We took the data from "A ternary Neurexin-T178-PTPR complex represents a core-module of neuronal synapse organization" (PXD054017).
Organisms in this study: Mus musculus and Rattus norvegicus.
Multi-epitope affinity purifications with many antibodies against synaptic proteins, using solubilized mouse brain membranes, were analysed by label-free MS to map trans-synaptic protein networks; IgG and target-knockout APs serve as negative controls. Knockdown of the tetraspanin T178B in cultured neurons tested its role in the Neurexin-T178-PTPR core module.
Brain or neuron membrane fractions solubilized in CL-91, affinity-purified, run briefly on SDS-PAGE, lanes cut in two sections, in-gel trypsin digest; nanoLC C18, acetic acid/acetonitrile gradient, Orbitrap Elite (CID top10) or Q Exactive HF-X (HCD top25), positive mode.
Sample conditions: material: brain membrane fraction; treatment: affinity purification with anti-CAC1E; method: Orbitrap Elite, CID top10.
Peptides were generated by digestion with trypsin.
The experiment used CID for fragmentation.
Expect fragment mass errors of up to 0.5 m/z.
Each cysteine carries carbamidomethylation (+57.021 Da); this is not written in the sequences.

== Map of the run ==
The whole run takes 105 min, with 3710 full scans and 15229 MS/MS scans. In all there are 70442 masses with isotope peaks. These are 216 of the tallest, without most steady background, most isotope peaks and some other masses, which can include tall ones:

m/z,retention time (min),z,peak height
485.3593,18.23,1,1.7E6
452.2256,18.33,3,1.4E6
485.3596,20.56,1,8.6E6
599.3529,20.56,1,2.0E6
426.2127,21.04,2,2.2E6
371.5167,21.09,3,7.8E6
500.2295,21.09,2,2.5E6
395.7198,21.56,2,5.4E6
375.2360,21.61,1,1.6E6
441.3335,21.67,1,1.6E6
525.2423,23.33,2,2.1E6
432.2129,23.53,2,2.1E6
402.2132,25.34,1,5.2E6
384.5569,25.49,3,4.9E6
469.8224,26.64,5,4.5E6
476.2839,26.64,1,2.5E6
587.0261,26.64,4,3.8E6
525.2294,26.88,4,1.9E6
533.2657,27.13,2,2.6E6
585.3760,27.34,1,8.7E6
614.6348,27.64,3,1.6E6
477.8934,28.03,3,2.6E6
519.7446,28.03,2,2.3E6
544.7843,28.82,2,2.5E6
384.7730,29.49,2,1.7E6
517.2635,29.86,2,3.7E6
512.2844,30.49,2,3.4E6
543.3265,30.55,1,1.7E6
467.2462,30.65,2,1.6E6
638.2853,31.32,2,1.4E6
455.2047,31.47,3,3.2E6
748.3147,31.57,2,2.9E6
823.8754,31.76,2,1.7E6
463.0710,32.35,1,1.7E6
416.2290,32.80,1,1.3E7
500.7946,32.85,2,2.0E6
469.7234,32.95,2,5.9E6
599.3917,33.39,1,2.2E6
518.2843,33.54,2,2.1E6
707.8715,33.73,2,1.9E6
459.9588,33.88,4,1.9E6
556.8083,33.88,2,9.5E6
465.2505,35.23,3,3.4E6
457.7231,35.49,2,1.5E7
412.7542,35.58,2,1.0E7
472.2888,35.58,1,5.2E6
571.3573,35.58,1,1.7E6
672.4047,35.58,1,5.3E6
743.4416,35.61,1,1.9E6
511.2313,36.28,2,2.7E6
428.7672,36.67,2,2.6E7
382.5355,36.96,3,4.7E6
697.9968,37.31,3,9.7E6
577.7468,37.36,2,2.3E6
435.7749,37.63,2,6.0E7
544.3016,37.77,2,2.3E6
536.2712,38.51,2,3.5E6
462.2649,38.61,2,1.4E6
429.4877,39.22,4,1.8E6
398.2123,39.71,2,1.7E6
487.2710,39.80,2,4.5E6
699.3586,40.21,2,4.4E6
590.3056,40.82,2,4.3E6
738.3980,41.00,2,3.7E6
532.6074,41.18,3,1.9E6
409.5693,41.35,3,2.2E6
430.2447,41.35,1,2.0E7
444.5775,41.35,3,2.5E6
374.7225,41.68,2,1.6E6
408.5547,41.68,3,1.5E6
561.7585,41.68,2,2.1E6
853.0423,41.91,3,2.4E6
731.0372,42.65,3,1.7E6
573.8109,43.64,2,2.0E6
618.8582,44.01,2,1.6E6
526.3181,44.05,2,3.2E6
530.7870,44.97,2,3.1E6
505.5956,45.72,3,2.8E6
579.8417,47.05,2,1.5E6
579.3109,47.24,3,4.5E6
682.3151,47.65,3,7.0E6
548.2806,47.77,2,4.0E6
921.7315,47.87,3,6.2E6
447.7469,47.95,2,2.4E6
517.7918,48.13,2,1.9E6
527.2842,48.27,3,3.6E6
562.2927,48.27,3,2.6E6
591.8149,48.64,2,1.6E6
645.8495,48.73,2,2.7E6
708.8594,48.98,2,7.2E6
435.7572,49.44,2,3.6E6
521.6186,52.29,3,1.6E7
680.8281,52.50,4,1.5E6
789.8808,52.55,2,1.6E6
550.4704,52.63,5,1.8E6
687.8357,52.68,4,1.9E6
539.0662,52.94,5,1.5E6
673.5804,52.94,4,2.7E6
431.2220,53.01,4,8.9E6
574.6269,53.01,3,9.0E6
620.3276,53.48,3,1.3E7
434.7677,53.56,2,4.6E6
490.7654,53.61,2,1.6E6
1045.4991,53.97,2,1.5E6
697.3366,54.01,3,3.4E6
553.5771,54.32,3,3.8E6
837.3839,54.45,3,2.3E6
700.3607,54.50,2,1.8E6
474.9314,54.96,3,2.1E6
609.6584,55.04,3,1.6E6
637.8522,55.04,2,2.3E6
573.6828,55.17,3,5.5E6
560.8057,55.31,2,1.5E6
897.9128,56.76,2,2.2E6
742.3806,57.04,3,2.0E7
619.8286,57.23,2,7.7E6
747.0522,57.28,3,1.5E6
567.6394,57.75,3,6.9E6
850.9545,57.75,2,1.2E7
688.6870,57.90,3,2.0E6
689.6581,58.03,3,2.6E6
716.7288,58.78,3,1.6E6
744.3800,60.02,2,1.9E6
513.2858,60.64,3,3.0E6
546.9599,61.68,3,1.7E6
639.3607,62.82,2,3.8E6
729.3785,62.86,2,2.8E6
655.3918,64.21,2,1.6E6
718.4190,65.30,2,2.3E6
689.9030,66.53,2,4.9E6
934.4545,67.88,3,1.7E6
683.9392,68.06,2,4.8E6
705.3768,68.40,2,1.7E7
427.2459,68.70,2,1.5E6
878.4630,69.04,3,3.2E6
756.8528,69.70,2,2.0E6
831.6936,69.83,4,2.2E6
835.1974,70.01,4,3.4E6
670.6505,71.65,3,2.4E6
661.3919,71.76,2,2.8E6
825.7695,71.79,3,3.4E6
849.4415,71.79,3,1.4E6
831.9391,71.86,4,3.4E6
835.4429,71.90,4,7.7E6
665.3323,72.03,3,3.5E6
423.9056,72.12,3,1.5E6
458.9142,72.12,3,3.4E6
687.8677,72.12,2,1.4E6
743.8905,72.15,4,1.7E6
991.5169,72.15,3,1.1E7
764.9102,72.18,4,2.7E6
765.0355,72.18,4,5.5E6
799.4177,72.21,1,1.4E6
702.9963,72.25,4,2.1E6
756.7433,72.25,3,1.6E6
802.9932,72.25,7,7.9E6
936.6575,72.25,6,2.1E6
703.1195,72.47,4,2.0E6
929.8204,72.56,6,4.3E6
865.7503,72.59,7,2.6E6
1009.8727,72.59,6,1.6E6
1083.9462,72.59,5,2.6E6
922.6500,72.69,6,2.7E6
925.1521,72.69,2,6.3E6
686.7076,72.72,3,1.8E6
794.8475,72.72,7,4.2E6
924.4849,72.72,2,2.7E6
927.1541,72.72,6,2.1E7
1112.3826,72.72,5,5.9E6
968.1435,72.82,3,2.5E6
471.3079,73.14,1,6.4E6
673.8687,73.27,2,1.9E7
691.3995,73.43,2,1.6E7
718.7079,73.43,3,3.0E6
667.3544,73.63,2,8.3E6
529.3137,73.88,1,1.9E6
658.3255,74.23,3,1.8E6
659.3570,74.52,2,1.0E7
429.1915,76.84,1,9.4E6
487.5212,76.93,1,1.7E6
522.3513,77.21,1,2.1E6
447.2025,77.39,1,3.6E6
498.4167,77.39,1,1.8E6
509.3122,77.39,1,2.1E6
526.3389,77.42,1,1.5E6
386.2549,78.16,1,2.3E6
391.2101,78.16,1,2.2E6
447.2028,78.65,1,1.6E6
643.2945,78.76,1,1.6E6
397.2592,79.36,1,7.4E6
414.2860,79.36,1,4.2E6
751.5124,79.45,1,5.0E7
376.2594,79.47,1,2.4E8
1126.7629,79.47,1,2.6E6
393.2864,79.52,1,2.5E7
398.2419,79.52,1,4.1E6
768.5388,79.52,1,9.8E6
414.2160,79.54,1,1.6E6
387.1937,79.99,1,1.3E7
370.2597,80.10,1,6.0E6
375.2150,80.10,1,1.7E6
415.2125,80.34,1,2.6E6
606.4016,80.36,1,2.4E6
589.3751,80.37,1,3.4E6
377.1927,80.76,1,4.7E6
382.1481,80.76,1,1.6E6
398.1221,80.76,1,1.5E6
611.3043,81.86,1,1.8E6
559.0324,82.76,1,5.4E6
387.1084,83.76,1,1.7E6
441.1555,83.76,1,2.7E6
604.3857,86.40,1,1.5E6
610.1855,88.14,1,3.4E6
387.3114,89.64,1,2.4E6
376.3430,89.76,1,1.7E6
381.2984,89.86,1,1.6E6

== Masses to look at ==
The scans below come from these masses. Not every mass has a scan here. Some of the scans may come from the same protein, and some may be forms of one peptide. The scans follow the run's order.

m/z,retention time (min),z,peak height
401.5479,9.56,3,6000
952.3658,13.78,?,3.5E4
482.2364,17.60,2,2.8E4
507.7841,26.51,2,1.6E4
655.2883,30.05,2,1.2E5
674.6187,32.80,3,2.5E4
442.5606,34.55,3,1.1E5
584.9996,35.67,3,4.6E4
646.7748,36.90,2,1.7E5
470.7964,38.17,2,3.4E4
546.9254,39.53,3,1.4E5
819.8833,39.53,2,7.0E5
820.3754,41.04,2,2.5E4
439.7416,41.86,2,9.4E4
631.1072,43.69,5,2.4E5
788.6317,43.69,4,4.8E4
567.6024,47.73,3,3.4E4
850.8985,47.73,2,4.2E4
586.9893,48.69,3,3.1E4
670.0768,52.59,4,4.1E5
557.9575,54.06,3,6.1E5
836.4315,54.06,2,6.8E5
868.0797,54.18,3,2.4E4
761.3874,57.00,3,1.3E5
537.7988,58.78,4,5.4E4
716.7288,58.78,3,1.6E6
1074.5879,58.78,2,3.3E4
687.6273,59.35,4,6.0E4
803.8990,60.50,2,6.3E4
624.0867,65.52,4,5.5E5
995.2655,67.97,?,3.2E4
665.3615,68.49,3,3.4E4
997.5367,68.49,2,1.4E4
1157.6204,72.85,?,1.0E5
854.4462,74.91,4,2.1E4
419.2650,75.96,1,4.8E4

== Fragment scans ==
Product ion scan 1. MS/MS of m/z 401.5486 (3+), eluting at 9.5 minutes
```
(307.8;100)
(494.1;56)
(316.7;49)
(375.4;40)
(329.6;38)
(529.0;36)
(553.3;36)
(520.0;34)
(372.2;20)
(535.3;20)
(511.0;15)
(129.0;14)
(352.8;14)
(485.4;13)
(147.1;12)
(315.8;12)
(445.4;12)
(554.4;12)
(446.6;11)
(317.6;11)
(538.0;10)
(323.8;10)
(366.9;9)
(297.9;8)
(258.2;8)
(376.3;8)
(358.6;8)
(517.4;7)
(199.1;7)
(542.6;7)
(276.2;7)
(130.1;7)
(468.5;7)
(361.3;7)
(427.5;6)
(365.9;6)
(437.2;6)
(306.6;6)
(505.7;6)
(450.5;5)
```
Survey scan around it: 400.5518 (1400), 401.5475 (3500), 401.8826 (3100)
Best hit: ESPKEEKVEK [0.80]
Annotated peaks: 494.1 is y8++; 316.7 is y5++; 375.4 is y3; 329.6 is y8+++; 529.0 is b9++; 520.0 is b9-H2O++; 129.0 is y1-H2O; 147.1 is y1; 445.4 is y7++; 258.2 is y2-H2O; 376.3 is y3 M+1; 199.1 is b2-H2O; 276.2 is y2

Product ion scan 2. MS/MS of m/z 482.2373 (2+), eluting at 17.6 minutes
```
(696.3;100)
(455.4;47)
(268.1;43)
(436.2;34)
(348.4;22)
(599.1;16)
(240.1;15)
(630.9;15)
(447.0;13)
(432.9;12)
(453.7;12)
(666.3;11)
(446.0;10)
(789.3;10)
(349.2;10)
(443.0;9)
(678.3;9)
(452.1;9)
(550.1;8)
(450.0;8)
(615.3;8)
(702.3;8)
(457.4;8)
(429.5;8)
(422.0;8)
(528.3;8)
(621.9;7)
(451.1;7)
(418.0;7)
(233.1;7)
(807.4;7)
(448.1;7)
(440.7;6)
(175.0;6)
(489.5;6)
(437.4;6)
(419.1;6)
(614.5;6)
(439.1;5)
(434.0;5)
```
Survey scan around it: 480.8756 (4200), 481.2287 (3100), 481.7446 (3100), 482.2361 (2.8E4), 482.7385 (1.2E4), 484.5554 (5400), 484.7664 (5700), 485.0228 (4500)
Best hit: (pyro)-QRPYSSSR [0.99]
Annotated peaks: 696.3 is y6; 268.1 is b2; 436.2 is y4; 599.1 is y5; 240.1 is a2; 789.3 is b7; 678.3 is y6-H2O; 615.3 is b5; 702.3 is b6; 528.3 is b4; 175.0 is y1

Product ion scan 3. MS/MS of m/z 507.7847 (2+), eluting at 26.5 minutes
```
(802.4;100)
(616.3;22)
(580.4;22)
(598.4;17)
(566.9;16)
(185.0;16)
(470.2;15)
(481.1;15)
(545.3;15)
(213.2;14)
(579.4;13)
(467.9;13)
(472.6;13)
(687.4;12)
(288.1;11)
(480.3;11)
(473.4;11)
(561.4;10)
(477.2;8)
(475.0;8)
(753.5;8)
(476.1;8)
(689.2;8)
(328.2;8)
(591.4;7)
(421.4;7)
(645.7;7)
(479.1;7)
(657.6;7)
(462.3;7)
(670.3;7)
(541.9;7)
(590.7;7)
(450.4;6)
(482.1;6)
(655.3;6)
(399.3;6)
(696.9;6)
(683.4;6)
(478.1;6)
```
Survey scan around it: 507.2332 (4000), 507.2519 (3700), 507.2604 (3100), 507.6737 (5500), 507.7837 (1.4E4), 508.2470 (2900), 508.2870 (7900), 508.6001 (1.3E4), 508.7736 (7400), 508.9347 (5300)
Best hit: LVDAANVNAK [0.99]
Annotated peaks: 802.4 is y8; 616.3 is y6; 185.0 is a2; 470.2 is b5; 545.3 is y5; 213.2 is b2; 687.4 is y7; 328.2 is b3; 670.3 is y7-NH3; 655.3 is a7; 399.3 is b4; 683.4 is b7

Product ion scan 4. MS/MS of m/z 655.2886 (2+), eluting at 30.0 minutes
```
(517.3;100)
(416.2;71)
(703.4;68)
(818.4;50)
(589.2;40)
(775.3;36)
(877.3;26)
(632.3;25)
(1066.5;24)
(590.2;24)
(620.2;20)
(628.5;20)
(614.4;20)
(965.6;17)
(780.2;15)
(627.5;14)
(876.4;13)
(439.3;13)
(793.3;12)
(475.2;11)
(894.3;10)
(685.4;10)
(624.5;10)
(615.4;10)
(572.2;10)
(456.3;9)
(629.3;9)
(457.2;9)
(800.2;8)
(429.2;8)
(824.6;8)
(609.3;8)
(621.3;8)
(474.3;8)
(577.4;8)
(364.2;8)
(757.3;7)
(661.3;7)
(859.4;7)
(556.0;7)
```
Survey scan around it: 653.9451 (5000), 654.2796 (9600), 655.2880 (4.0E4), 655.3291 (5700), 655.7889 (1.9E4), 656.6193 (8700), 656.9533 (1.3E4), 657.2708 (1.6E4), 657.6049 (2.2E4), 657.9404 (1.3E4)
Best hit: QDTFDADTPGSR [0.99]
Annotated peaks: 517.3 is y5; 416.2 is y4; 703.4 is y7; 818.4 is y8; 589.2 is b5-H2O; 775.3 is b7-H2O; 877.3 is b8-NH3; 632.3 is y6; 1066.5 is y10; 965.6 is y9; 876.4 is b8-H2O; 793.3 is b7; 475.2 is b4-NH3; 894.3 is b8; 685.4 is y7-H2O; 661.3 is b6-NH3

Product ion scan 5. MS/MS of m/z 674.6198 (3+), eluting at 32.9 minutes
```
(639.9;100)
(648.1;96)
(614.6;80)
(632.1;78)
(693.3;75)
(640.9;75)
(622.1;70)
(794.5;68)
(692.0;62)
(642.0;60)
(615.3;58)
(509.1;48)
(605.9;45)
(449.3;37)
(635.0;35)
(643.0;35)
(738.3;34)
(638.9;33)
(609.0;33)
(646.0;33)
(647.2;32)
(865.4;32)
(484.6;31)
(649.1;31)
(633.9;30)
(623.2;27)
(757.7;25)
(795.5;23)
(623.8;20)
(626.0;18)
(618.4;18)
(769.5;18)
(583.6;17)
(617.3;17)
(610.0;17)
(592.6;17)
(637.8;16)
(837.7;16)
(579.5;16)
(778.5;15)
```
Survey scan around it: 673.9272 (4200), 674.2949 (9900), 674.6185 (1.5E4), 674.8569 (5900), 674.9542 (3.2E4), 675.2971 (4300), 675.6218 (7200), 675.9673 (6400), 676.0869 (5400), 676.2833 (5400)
Best hit: (fo)-HLDACETMGNATAICSDK [0.30]
Annotated peaks: 614.6 is b11++; 693.3 is y6; 622.1 is y5; 794.5 is y7; 509.1 is y4; 635.0 is y12++; 865.4 is y8; 623.2 is y5 M+1; 757.7 is b14++; 795.5 is y7 M+1; 837.7 is b15++; 579.5 is b10++

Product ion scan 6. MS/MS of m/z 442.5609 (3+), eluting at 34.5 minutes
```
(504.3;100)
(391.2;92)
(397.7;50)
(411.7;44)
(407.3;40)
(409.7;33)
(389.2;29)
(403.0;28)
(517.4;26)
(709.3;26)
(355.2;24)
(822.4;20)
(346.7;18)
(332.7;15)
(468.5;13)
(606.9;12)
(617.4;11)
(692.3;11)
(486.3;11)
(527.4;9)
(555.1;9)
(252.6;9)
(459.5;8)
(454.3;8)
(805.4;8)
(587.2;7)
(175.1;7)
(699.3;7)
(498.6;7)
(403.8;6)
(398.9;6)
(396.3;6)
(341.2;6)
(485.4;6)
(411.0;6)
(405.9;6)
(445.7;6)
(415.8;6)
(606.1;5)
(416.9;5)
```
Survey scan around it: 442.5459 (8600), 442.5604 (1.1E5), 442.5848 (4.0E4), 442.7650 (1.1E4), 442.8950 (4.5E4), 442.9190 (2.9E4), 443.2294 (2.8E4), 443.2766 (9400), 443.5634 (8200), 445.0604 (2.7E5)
Best hit: ISHCPNILTDR [0.99]
Annotated peaks: 504.3 is y4; 391.2 is y3; 411.7 is b7++; 709.3 is b6; 355.2 is b6++; 822.4 is b7; 468.5 is b8++; 606.9 is y10++; 617.4 is y5; 692.3 is b6-NH3; 252.6 is y4++; 459.5 is b8-H2O++; 805.4 is b7-NH3; 175.1 is y1; 405.9 is y7-H2O++

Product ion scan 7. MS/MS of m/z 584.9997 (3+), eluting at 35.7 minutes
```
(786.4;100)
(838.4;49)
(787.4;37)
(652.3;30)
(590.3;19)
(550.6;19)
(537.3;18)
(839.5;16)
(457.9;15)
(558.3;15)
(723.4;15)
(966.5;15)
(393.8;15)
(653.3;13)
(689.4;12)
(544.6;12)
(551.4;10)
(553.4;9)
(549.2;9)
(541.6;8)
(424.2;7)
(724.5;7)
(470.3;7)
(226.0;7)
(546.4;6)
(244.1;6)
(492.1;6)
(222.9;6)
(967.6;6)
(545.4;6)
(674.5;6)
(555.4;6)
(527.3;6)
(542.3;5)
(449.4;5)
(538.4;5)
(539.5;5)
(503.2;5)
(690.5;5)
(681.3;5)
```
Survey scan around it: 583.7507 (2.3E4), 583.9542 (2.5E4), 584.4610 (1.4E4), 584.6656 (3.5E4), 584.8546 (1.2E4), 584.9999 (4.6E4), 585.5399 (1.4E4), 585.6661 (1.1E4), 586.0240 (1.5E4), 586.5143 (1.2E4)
Best hit: unidentified

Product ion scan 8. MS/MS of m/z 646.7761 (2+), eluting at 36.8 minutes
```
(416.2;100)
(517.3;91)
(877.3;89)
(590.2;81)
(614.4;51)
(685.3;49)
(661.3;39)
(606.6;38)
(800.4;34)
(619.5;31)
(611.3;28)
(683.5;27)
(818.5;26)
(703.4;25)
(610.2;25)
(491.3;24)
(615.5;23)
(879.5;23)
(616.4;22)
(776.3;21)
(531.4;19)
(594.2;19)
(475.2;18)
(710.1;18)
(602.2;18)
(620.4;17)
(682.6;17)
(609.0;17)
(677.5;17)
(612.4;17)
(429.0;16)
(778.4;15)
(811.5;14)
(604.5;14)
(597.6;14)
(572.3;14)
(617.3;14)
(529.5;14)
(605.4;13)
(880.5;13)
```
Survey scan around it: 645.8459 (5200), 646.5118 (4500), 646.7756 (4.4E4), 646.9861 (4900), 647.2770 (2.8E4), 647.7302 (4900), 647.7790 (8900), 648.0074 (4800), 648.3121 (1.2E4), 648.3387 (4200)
Relative to scan 4, the neutral mass is about 17.02 Da lighter. Shared peaks include scan 4's y4, y5, y7 and y8. Shifted by that mass: that scan's b7 to 776.3, b8 to 877.3.
Best hit: (pyro)-QDTFDADTPGSR [0.90]
Annotated peaks: 416.2 is y4; 517.3 is y5; 877.3 is b8; 590.2 is b5; 661.3 is b6; 818.5 is y8; 703.4 is y7; 776.3 is b7; 475.2 is b4

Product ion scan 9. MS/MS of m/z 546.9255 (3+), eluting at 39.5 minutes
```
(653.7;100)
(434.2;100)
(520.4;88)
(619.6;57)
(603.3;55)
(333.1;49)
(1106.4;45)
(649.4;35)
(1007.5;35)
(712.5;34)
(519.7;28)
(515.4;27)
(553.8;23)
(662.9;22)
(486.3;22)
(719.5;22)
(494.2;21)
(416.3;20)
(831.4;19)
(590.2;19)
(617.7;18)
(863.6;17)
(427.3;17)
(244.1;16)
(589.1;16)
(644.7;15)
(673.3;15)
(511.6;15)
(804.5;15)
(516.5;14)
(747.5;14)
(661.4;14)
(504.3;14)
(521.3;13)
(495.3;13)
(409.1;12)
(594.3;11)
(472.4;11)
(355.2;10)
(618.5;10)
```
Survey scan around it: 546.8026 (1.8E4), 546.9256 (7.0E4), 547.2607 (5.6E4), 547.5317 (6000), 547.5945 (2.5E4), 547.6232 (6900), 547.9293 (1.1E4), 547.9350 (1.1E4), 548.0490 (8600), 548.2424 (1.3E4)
Best hit: SGDNSSSSLGDVVTGTR [0.90]
Annotated peaks: 653.7 is b14++; 434.2 is y4; 603.3 is b13++; 333.1 is y3; 1106.4 is b12; 1007.5 is b11; 553.8 is b12++; 416.3 is y4-H2O; 590.2 is y12++; 644.7 is b14-H2O++; 673.3 is b15-H2O++; 804.5 is y8; 747.5 is y7; 504.3 is b11++; 409.1 is b9-H2O++; 594.3 is b13-H2O++

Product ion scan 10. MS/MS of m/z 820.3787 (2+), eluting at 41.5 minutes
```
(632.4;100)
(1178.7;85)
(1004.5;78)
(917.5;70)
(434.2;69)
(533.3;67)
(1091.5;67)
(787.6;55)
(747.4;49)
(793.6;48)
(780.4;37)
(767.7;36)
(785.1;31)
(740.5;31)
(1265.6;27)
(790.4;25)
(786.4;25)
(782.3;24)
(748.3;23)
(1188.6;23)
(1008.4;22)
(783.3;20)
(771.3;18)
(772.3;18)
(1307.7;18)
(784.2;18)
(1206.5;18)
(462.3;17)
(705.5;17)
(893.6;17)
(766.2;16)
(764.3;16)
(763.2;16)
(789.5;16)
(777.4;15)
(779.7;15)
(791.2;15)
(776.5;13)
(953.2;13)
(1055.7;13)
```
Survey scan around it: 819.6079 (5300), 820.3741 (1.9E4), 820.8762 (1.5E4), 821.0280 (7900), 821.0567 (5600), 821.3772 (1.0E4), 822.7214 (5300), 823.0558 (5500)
Best hit: SGDN(deam)SSSSLGDVVTGTR [0.90]
Annotated peaks: 632.4 is y6; 1178.7 is y12; 1004.5 is y10; 917.5 is y9; 434.2 is y4; 533.3 is y5; 1091.5 is y11; 747.4 is y7; 1265.6 is y13; 748.3 is y7 M+1; 1188.6 is b13-H2O; 1008.4 is b11; 1307.7 is b14; 1206.5 is b13; 462.3 is b5

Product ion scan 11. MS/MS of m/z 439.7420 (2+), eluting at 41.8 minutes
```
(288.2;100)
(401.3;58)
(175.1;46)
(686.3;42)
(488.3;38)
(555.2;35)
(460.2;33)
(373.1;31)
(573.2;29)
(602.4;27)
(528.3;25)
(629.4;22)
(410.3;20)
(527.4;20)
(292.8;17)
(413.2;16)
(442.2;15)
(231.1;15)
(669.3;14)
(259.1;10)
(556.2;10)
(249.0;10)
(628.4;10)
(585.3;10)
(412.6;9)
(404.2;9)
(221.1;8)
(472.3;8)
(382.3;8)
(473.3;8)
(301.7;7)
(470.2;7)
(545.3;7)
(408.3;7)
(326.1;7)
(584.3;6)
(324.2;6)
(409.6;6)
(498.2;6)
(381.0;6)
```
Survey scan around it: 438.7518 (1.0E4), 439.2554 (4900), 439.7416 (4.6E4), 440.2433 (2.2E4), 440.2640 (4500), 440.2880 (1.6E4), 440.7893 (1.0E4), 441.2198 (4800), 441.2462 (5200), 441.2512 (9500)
Best hit: EFNSLIR [0.95]
Annotated peaks: 288.2 is y2; 401.3 is y3; 175.1 is y1; 686.3 is b6-H2O; 488.3 is y4; 460.2 is b4-H2O; 373.1 is b3-H2O; 573.2 is b5-H2O; 602.4 is y5; 292.8 is y5-H2O++; 259.1 is b2-H2O; 249.0 is a2; 585.3 is y5-NH3; 301.7 is y5++; 470.2 is y4-H2O; 584.3 is y5-H2O

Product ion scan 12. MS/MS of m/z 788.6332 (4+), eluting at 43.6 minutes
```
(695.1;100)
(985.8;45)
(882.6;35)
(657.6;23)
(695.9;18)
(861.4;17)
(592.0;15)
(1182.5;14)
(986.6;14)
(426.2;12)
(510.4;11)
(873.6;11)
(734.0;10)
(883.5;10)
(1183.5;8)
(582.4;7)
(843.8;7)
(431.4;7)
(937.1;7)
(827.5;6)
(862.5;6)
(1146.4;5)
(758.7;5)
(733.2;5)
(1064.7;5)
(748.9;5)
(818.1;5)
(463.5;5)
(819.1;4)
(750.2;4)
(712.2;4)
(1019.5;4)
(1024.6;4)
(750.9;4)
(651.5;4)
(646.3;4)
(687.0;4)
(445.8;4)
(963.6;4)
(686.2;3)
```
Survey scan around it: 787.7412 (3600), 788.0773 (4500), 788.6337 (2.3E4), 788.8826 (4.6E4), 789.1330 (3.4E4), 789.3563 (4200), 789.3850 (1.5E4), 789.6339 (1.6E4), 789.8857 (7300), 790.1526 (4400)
Best hit: ATGEHASVHEYPGELGQPPGLYPSNHPPGR [0.90]
Annotated peaks: 695.1 is y13++; 985.8 is y19++; 882.6 is b17++; 657.6 is y19+++; 861.4 is y8; 592.0 is b11++; 1182.5 is b11; 426.2 is y4; 510.4 is b10++; 873.6 is b17-H2O++; 1183.5 is b11 M+1; 431.4 is y8++; 937.1 is y18++; 862.5 is y8 M+1; 1064.7 is b21++; 1019.5 is b10; 1024.6 is y9; 646.3 is y12++; 445.8 is b9++

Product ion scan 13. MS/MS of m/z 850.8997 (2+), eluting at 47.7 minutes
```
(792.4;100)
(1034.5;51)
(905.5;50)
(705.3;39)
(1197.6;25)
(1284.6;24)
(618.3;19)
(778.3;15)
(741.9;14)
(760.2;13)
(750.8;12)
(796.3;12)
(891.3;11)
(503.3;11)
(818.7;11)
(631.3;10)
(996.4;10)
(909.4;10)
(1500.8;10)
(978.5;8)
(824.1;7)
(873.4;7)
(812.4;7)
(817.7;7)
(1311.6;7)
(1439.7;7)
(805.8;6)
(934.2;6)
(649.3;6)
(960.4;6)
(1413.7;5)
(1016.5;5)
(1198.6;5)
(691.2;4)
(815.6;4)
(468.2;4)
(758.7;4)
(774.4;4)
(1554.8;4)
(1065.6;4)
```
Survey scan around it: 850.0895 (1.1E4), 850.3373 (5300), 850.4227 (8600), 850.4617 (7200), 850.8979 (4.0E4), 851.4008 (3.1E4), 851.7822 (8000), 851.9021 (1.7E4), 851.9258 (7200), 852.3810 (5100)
Best hit: SLSESYELSSDLQDK [0.99]
Annotated peaks: 792.4 is y7; 1034.5 is y9; 905.5 is y8; 705.3 is y6; 1197.6 is y10; 1284.6 is y11; 618.3 is y5; 778.3 is b7-H2O; 741.9 is y13-H2O++; 750.8 is y13++; 796.3 is b7; 891.3 is b8-H2O; 503.3 is y4; 996.4 is b9; 909.4 is b8; 1500.8 is y13; 978.5 is b9-H2O; 1311.6 is b12; 1439.7 is b13; 649.3 is b6-H2O; 1413.7 is y12; 1016.5 is y9-H2O; 774.4 is y7-H2O; 1554.8 is b14; 1065.6 is b10-H2O

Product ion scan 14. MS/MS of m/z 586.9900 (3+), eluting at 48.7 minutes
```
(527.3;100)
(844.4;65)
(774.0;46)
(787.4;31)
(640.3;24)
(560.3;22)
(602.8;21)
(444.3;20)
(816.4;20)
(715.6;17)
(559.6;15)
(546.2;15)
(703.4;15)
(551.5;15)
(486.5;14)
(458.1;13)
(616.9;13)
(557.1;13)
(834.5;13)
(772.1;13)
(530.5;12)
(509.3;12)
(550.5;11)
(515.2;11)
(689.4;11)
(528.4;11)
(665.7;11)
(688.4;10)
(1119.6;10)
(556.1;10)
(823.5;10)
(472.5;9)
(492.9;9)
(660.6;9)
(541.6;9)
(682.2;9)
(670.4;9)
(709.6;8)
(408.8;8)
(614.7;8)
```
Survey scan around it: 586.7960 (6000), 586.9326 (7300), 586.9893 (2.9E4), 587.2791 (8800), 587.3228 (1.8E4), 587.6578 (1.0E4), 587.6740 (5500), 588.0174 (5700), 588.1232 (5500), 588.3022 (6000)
Best hit: LVKEGCEVGFIPSPVK [0.99]
Annotated peaks: 527.3 is y5 or b5; 844.4 is y8; 774.0 is y14++; 787.4 is y7; 640.3 is y6; 560.3 is b10++; 816.4 is b7; 458.1 is b8++; 616.9 is y11++ or b11++; 509.3 is b5-H2O or y5-H2O; 1119.6 is b10; 823.5 is y15++; 472.5 is y9++; 408.8 is b7++

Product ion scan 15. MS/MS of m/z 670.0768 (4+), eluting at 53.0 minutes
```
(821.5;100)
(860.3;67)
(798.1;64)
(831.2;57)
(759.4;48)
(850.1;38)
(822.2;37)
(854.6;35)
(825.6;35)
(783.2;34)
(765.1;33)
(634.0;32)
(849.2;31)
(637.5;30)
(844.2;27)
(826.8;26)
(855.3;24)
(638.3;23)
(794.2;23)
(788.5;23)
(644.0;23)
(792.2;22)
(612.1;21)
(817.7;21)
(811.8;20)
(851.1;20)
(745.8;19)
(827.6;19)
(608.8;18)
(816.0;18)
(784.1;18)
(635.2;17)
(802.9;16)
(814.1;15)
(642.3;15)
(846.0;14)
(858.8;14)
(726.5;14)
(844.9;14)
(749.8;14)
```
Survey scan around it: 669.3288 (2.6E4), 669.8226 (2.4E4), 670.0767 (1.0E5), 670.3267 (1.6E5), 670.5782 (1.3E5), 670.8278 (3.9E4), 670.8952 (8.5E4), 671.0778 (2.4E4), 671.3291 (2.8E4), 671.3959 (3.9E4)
Best hit: ETM(ox)SGQTAFLGSPESRHKRPSSDR [0.40]
Annotated peaks: 726.5 is y12++

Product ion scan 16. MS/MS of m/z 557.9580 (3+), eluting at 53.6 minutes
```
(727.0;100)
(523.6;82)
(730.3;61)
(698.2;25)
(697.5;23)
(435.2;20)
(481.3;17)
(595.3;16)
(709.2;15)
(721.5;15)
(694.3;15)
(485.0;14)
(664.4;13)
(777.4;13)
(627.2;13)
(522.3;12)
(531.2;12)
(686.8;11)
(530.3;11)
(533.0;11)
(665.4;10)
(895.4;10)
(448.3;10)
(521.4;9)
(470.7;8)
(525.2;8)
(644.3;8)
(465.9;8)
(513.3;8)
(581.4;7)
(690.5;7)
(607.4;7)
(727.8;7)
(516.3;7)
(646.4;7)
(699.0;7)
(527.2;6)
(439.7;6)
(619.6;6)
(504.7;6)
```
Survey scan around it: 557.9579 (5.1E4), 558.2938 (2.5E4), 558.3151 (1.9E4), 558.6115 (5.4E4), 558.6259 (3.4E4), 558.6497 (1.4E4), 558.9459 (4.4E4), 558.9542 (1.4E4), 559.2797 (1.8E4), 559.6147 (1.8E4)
Best hit: VISPPLGLGENCPYR [0.99]
Annotated peaks: 730.3 is y13++; 435.2 is y3; 595.3 is y4; 709.2 is y5; 664.4 is b7; 777.4 is b8; 686.8 is y12++; 530.3 is b11-H2O++; 895.4 is y7; 448.3 is y7++; 607.4 is b6; 646.4 is b7-H2O; 504.7 is y8++

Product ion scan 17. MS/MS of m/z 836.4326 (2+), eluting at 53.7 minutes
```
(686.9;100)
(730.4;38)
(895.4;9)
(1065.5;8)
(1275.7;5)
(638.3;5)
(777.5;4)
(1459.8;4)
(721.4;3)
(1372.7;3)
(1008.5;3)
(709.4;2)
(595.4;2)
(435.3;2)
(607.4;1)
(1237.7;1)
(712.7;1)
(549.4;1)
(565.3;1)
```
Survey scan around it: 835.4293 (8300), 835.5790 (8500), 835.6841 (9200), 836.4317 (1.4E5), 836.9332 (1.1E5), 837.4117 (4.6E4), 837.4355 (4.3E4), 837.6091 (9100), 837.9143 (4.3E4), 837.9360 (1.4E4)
The same neutral mass as scan 16, in a different charge state and at about the same time. The peaks in common include that scan's b6, b8, y3, y4, y5, y7, y12++ and y13++.
Best hit: VISPPLGLGENCPYR [0.99]
Annotated peaks: 686.9 is y12++; 730.4 is y13++; 895.4 is y7; 1065.5 is y9; 1275.7 is y11; 638.3 is y11++; 777.5 is b8; 1459.8 is y13; 721.4 is y13-H2O++; 1372.7 is y12; 1008.5 is y8; 709.4 is y5; 595.4 is y4; 435.3 is y3; 607.4 is b6; 1237.7 is b12

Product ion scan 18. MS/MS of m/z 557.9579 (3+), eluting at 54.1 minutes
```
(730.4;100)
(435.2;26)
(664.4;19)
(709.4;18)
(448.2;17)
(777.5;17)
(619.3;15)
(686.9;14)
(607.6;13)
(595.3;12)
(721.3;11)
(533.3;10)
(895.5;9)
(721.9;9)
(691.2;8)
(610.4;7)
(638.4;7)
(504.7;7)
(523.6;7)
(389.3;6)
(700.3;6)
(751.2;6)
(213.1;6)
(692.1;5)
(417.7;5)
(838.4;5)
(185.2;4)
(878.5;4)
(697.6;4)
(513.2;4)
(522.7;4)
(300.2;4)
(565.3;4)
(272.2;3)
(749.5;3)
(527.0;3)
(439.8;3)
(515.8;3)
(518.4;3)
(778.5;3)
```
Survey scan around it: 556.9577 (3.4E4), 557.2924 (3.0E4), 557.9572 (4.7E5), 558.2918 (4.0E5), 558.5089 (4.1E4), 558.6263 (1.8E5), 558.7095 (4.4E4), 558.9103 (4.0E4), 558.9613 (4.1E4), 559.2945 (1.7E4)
Same precursor as scan 16. Recurring here: that scan's y3, y4, y5, y7, y7++, y8++, y12++ and y13++.
Best hit: VISPPLGLGENCPYR [0.99]
Annotated peaks: 730.4 is y13++; 435.2 is y3; 664.4 is b7; 709.4 is y5; 448.2 is y7++; 777.5 is b8; 619.3 is b12++; 686.9 is y12++; 607.6 is b6; 595.3 is y4; 721.3 is y13-H2O++; 533.3 is y9++; 895.5 is y7; 691.2 is y5-H2O; 610.4 is b12-H2O++; 638.4 is y11++; 504.7 is y8++; 389.3 is b8++; 213.1 is b2; 417.7 is b9++; 838.4 is y6; 185.2 is a2; 300.2 is b3; 272.2 is a3; 778.5 is b8 M+1

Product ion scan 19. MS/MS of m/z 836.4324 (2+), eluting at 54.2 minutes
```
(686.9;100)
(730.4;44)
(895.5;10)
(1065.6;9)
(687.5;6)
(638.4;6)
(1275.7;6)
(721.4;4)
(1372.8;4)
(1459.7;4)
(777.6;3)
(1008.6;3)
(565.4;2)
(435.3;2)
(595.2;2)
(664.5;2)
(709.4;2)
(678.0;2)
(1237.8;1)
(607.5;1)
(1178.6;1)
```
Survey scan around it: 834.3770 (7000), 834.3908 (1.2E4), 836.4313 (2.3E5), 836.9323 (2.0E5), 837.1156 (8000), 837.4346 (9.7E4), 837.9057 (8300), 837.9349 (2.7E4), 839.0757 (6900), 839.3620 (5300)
The same precursor as scan 17. Recurring here: scan 17's y8, y9, y11, y11++, y12, y12++, y13 and y13++.
Best hit: VISPPLGLGENCPYR [0.99]
Annotated peaks: 686.9 is y12++; 730.4 is y13++; 895.5 is y7; 1065.6 is y9; 638.4 is y11++; 1275.7 is y11; 721.4 is y13-H2O++; 1372.8 is y12; 1459.7 is y13; 777.6 is b8; 1008.6 is y8; 435.3 is y3; 664.5 is b7; 709.4 is y5; 607.5 is b6

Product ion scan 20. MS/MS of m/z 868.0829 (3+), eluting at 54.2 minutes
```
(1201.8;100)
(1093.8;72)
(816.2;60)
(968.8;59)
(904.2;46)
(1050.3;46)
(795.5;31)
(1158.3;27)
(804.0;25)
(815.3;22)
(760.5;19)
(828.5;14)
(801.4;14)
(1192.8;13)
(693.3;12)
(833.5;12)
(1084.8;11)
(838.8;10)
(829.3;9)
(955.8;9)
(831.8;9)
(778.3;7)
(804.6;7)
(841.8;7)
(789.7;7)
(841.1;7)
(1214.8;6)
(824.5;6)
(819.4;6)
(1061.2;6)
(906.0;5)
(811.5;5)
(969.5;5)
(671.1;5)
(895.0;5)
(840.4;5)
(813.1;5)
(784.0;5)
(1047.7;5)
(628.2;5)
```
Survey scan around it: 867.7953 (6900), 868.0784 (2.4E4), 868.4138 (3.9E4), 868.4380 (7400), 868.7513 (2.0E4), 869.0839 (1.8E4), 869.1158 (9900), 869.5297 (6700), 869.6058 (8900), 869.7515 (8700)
Best hit: SLSESYELSSDLQDKQVEM(ox)LER [0.99]
Annotated peaks: 1201.8 is y20++; 1093.8 is y18++ or b19++; 968.8 is y16++; 904.2 is y15++; 1050.3 is y17++; 1158.3 is y19++; 804.0 is y13++; 760.5 is y12++; 801.4 is y20+++; 1192.8 is y20-H2O++; 693.3 is y5; 1084.8 is b19-H2O++ or y18-H2O++; 955.8 is b17++; 1214.8 is b21++; 906.0 is b16++; 895.0 is y15-H2O++

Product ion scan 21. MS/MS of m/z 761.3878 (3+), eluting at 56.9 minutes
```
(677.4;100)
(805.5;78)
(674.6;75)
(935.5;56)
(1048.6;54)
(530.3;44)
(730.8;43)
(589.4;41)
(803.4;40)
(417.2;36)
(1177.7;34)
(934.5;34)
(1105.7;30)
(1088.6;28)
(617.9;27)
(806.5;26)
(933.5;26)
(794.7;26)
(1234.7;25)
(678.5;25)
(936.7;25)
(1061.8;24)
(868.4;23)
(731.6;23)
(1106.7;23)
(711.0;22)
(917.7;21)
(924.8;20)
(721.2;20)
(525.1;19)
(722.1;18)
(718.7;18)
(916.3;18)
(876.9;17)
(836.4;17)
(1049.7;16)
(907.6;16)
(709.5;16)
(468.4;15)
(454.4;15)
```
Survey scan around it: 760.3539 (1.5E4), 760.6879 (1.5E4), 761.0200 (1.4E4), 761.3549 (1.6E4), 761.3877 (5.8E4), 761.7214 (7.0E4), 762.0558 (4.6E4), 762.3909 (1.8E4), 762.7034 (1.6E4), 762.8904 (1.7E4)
Best hit: none found

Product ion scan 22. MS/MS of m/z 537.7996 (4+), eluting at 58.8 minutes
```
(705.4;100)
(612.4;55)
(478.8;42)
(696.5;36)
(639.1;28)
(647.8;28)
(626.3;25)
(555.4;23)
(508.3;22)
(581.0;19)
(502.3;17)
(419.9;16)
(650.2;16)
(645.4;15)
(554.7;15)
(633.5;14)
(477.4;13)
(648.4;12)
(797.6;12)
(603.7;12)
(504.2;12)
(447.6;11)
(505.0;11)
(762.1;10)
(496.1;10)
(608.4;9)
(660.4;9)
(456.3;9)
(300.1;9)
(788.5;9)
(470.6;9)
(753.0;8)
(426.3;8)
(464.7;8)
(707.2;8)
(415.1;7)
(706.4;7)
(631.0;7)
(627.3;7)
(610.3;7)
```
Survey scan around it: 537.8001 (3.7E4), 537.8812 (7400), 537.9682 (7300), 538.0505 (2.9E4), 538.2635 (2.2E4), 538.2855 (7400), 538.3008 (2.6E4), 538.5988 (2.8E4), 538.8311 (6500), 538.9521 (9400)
Best hit: TLQLVALDADTINHPAQLSK [0.99]
Annotated peaks: 705.4 is y13++; 612.4 is y11++; 696.5 is y13-H2O++; 647.8 is y12++; 626.3 is b6; 555.4 is b5; 554.7 is y10++; 797.6 is y15++; 762.1 is y14++; 608.4 is b6-H2O; 456.3 is b4; 627.3 is b6 M+1

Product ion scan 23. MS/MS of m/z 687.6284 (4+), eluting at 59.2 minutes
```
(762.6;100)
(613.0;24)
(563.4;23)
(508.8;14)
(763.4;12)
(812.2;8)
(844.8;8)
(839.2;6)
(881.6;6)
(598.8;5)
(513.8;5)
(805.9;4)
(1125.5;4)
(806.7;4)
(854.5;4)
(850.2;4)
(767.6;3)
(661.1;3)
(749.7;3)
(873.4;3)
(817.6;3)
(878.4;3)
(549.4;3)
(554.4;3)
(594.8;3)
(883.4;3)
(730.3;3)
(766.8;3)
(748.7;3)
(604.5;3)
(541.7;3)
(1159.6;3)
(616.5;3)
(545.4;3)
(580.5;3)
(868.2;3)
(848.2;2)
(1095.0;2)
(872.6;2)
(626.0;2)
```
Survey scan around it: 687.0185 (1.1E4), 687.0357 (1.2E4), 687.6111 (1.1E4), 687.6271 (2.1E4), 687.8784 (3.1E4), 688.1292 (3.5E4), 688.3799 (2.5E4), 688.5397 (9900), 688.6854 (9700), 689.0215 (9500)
Best hit: STEHVPPYDVVPSM(ox)RPIILVGPSLK [0.90]
Annotated peaks: 762.6 is y14++; 613.0 is b11++; 563.4 is b10++; 508.8 is y14+++; 812.2 is y15++; 1125.5 is b10

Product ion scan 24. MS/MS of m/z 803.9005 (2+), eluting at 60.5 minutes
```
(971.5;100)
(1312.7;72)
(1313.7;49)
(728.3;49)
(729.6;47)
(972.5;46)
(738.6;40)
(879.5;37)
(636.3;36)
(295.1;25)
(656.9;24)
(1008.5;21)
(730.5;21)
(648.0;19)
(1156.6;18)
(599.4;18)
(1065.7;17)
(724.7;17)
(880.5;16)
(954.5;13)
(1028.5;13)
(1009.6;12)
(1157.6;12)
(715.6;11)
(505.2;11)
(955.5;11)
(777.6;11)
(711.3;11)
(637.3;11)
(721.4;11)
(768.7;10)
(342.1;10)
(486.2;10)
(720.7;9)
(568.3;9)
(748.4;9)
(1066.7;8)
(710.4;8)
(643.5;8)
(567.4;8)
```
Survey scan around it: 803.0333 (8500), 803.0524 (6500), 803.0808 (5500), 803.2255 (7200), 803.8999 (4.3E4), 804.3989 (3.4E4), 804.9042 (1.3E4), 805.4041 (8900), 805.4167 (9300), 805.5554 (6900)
Best hit: NKNELEGWGQGVYI [0.99]
Annotated peaks: 971.5 is b8; 1312.7 is b12; 1313.7 is b12 M+1; 728.3 is b6; 972.5 is b8 M+1; 738.6 is b13++; 879.5 is y8; 636.3 is y6; 295.1 is y2; 656.9 is b12++; 1008.5 is y9; 1156.6 is b10; 599.4 is b5; 880.5 is y8 M+1; 954.5 is b8-NH3; 1028.5 is b9; 1009.6 is y9 M+1; 1157.6 is b10 M+1; 711.3 is b6-NH3; 637.3 is y6 M+1; 486.2 is b4; 710.4 is b6-H2O

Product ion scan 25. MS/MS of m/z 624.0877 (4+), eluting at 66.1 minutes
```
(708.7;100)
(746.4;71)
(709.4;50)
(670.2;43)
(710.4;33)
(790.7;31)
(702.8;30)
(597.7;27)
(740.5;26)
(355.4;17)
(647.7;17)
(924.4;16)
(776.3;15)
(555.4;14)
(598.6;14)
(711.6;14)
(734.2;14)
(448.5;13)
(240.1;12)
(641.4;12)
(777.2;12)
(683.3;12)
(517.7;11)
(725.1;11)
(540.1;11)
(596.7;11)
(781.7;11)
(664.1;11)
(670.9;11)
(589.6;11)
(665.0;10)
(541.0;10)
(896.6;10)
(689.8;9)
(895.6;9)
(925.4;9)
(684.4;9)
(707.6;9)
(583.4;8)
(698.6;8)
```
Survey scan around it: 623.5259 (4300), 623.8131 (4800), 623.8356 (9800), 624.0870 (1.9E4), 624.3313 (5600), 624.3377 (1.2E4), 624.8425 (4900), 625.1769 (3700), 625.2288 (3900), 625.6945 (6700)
Best hit: none found

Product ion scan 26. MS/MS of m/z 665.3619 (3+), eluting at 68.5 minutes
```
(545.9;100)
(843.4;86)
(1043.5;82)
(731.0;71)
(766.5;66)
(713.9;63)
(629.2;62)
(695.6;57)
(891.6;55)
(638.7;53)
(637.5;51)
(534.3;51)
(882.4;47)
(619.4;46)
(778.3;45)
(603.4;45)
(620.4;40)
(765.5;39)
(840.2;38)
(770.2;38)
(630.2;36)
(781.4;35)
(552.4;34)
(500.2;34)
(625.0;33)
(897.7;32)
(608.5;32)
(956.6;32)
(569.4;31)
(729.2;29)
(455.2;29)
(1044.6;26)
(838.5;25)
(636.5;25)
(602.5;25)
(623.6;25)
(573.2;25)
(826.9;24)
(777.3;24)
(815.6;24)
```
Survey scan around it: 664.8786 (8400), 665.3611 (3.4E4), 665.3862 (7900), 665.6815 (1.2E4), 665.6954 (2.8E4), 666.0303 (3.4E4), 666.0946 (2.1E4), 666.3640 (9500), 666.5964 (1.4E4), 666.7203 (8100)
Best hit: VLELIVNGISINCAYTSK [0.99]
Annotated peaks: 843.4 is y7; 1043.5 is y9; 891.6 is y16++; 770.2 is y14++; 781.4 is b7; 956.6 is y8; 569.4 is y5; 729.2 is y6; 455.2 is b4; 1044.6 is y9 M+1; 838.5 is b8; 826.9 is y15++

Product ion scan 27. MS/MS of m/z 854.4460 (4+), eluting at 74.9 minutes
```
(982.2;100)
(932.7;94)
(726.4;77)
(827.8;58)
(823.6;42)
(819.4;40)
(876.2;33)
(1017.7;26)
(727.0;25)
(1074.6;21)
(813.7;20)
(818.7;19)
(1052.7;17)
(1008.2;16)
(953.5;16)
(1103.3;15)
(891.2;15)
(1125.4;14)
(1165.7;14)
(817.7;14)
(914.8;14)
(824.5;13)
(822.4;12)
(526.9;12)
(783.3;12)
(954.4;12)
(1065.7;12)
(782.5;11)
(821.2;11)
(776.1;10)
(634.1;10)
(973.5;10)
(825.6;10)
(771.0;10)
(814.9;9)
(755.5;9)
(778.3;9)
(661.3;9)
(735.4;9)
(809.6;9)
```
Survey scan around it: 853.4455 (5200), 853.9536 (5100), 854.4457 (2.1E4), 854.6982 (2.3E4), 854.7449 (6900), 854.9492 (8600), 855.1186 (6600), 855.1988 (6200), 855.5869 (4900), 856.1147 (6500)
Best hit: MPIIQDALAVLTNAVIIPHSGWENSPLQDDR at M+1 [0.85]
Annotated peaks: 982.2 is y17++; 932.7 is y16++; 726.4 is y6-NH3 or b14++; 823.6 is b16-H2O++; 819.4 is y14++; 876.2 is y15++; 1017.7 is y18++; 1074.6 is y19++; 1052.7 is b10; 953.5 is b9; 1125.4 is y20++; 1165.7 is b11; 954.4 is b9 M+1; 776.1 is b15++; 771.0 is y13++

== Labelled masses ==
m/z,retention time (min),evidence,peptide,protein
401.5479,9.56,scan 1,ESPKEEKVEK (uncertain),"Nefm, if the peptide is right"
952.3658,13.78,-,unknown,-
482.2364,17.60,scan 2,(pyro)-QRPYSSSR,Ctnnd2
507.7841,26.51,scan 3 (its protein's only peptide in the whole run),LVDAANVNAK,Tnks (rests on one peptide)
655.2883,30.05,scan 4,QDTFDADTPGSR,Cacnb1
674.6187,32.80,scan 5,(fo)-HLDACETMGNATAICSDK (only a guess),"Atp2b1 (or a close relative), if the peptide is right"
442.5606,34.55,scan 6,ISHCPNILTDR,Fbxo41
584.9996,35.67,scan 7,unknown,-
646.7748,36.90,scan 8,(pyro)-QDTFDADTPGSR,Cacnb1
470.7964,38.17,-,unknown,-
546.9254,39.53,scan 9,SGDNSSSSLGDVVTGTR,Cacnb1
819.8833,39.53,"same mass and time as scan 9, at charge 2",SGDNSSSSLGDVVTGTR,Cacnb1
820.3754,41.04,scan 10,SGDN(deam)SSSSLGDVVTGTR,Cacnb1
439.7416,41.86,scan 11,EFNSLIR,Atp2b4
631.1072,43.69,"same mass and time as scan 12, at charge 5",ATGEHASVHEYPGELGQPPGLYPSNHPPGR,Cacnb1
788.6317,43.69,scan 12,ATGEHASVHEYPGELGQPPGLYPSNHPPGR,Cacnb1
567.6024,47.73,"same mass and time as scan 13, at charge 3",SLSESYELSSDLQDK,Iqsec1
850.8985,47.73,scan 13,SLSESYELSSDLQDK,Iqsec1
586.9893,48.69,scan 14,LVKEGCEVGFIPSPVK,Cacnb1
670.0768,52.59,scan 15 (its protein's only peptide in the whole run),ETM(ox)SGQTAFLGSPESRHKRPSSDR (only a guess),"Osbpl5, if the peptide is right (rests on one peptide)"
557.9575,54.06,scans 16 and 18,VISPPLGLGENCPYR,Cacna1e
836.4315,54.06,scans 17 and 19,VISPPLGLGENCPYR,Cacna1e
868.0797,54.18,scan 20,SLSESYELSSDLQDKQVEM(ox)LER,Iqsec1
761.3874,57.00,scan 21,unknown,-
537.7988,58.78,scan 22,TLQLVALDADTINHPAQLSK,Cacnb1
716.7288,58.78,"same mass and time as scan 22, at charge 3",TLQLVALDADTINHPAQLSK,Cacnb1
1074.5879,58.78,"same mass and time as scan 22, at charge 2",TLQLVALDADTINHPAQLSK,Cacnb1
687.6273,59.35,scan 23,STEHVPPYDVVPSM(ox)RPIILVGPSLK,Cacnb1
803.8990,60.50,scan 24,NKNELEGWGQGVYI,Cacnb1
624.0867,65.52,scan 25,unknown,-
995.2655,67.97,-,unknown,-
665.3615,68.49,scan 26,VLELIVNGISINCAYTSK,Atp2b4
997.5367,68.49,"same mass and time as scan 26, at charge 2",VLELIVNGISINCAYTSK,Atp2b4
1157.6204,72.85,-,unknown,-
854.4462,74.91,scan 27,MPIIQDALAVLTNAVIIPHSGWENSPLQDDR at M+1,Ctnnd2
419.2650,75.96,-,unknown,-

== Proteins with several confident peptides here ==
- Scans 2 and 27: 2 peptides of Catenin delta-2 (Ctnnd2, O35927, Mus musculus). These scans cover residues 669-699 and 1070-1077 of its 1247 residues.
- Scans 4, 8, 9, 10, 12, 14, 22, 23 and 24: 7 peptides of Voltage-dependent L-type calcium channel subunit beta-1 (Cacnb1, P54283, Rattus norvegicus). These scans cover residues 149-164, 186-202, 216-240, 315-334, 458-487, 497-508 and 583-596 of its 597 residues.
- Scans 11 and 26: 2 peptides of Plasma membrane calcium-transporting ATPase 4 (Atp2b4, Q6Q477, Mus musculus). These scans cover residues 501-518 and 727-733 of its 1205 residues.
- Scans 13 and 20: 2 peptides of IQ motif and SEC7 domain-containing protein 1 (Iqsec1, A0A0G2JUG7, Rattus norvegicus). These scans cover residues 105-126 of its 962 residues.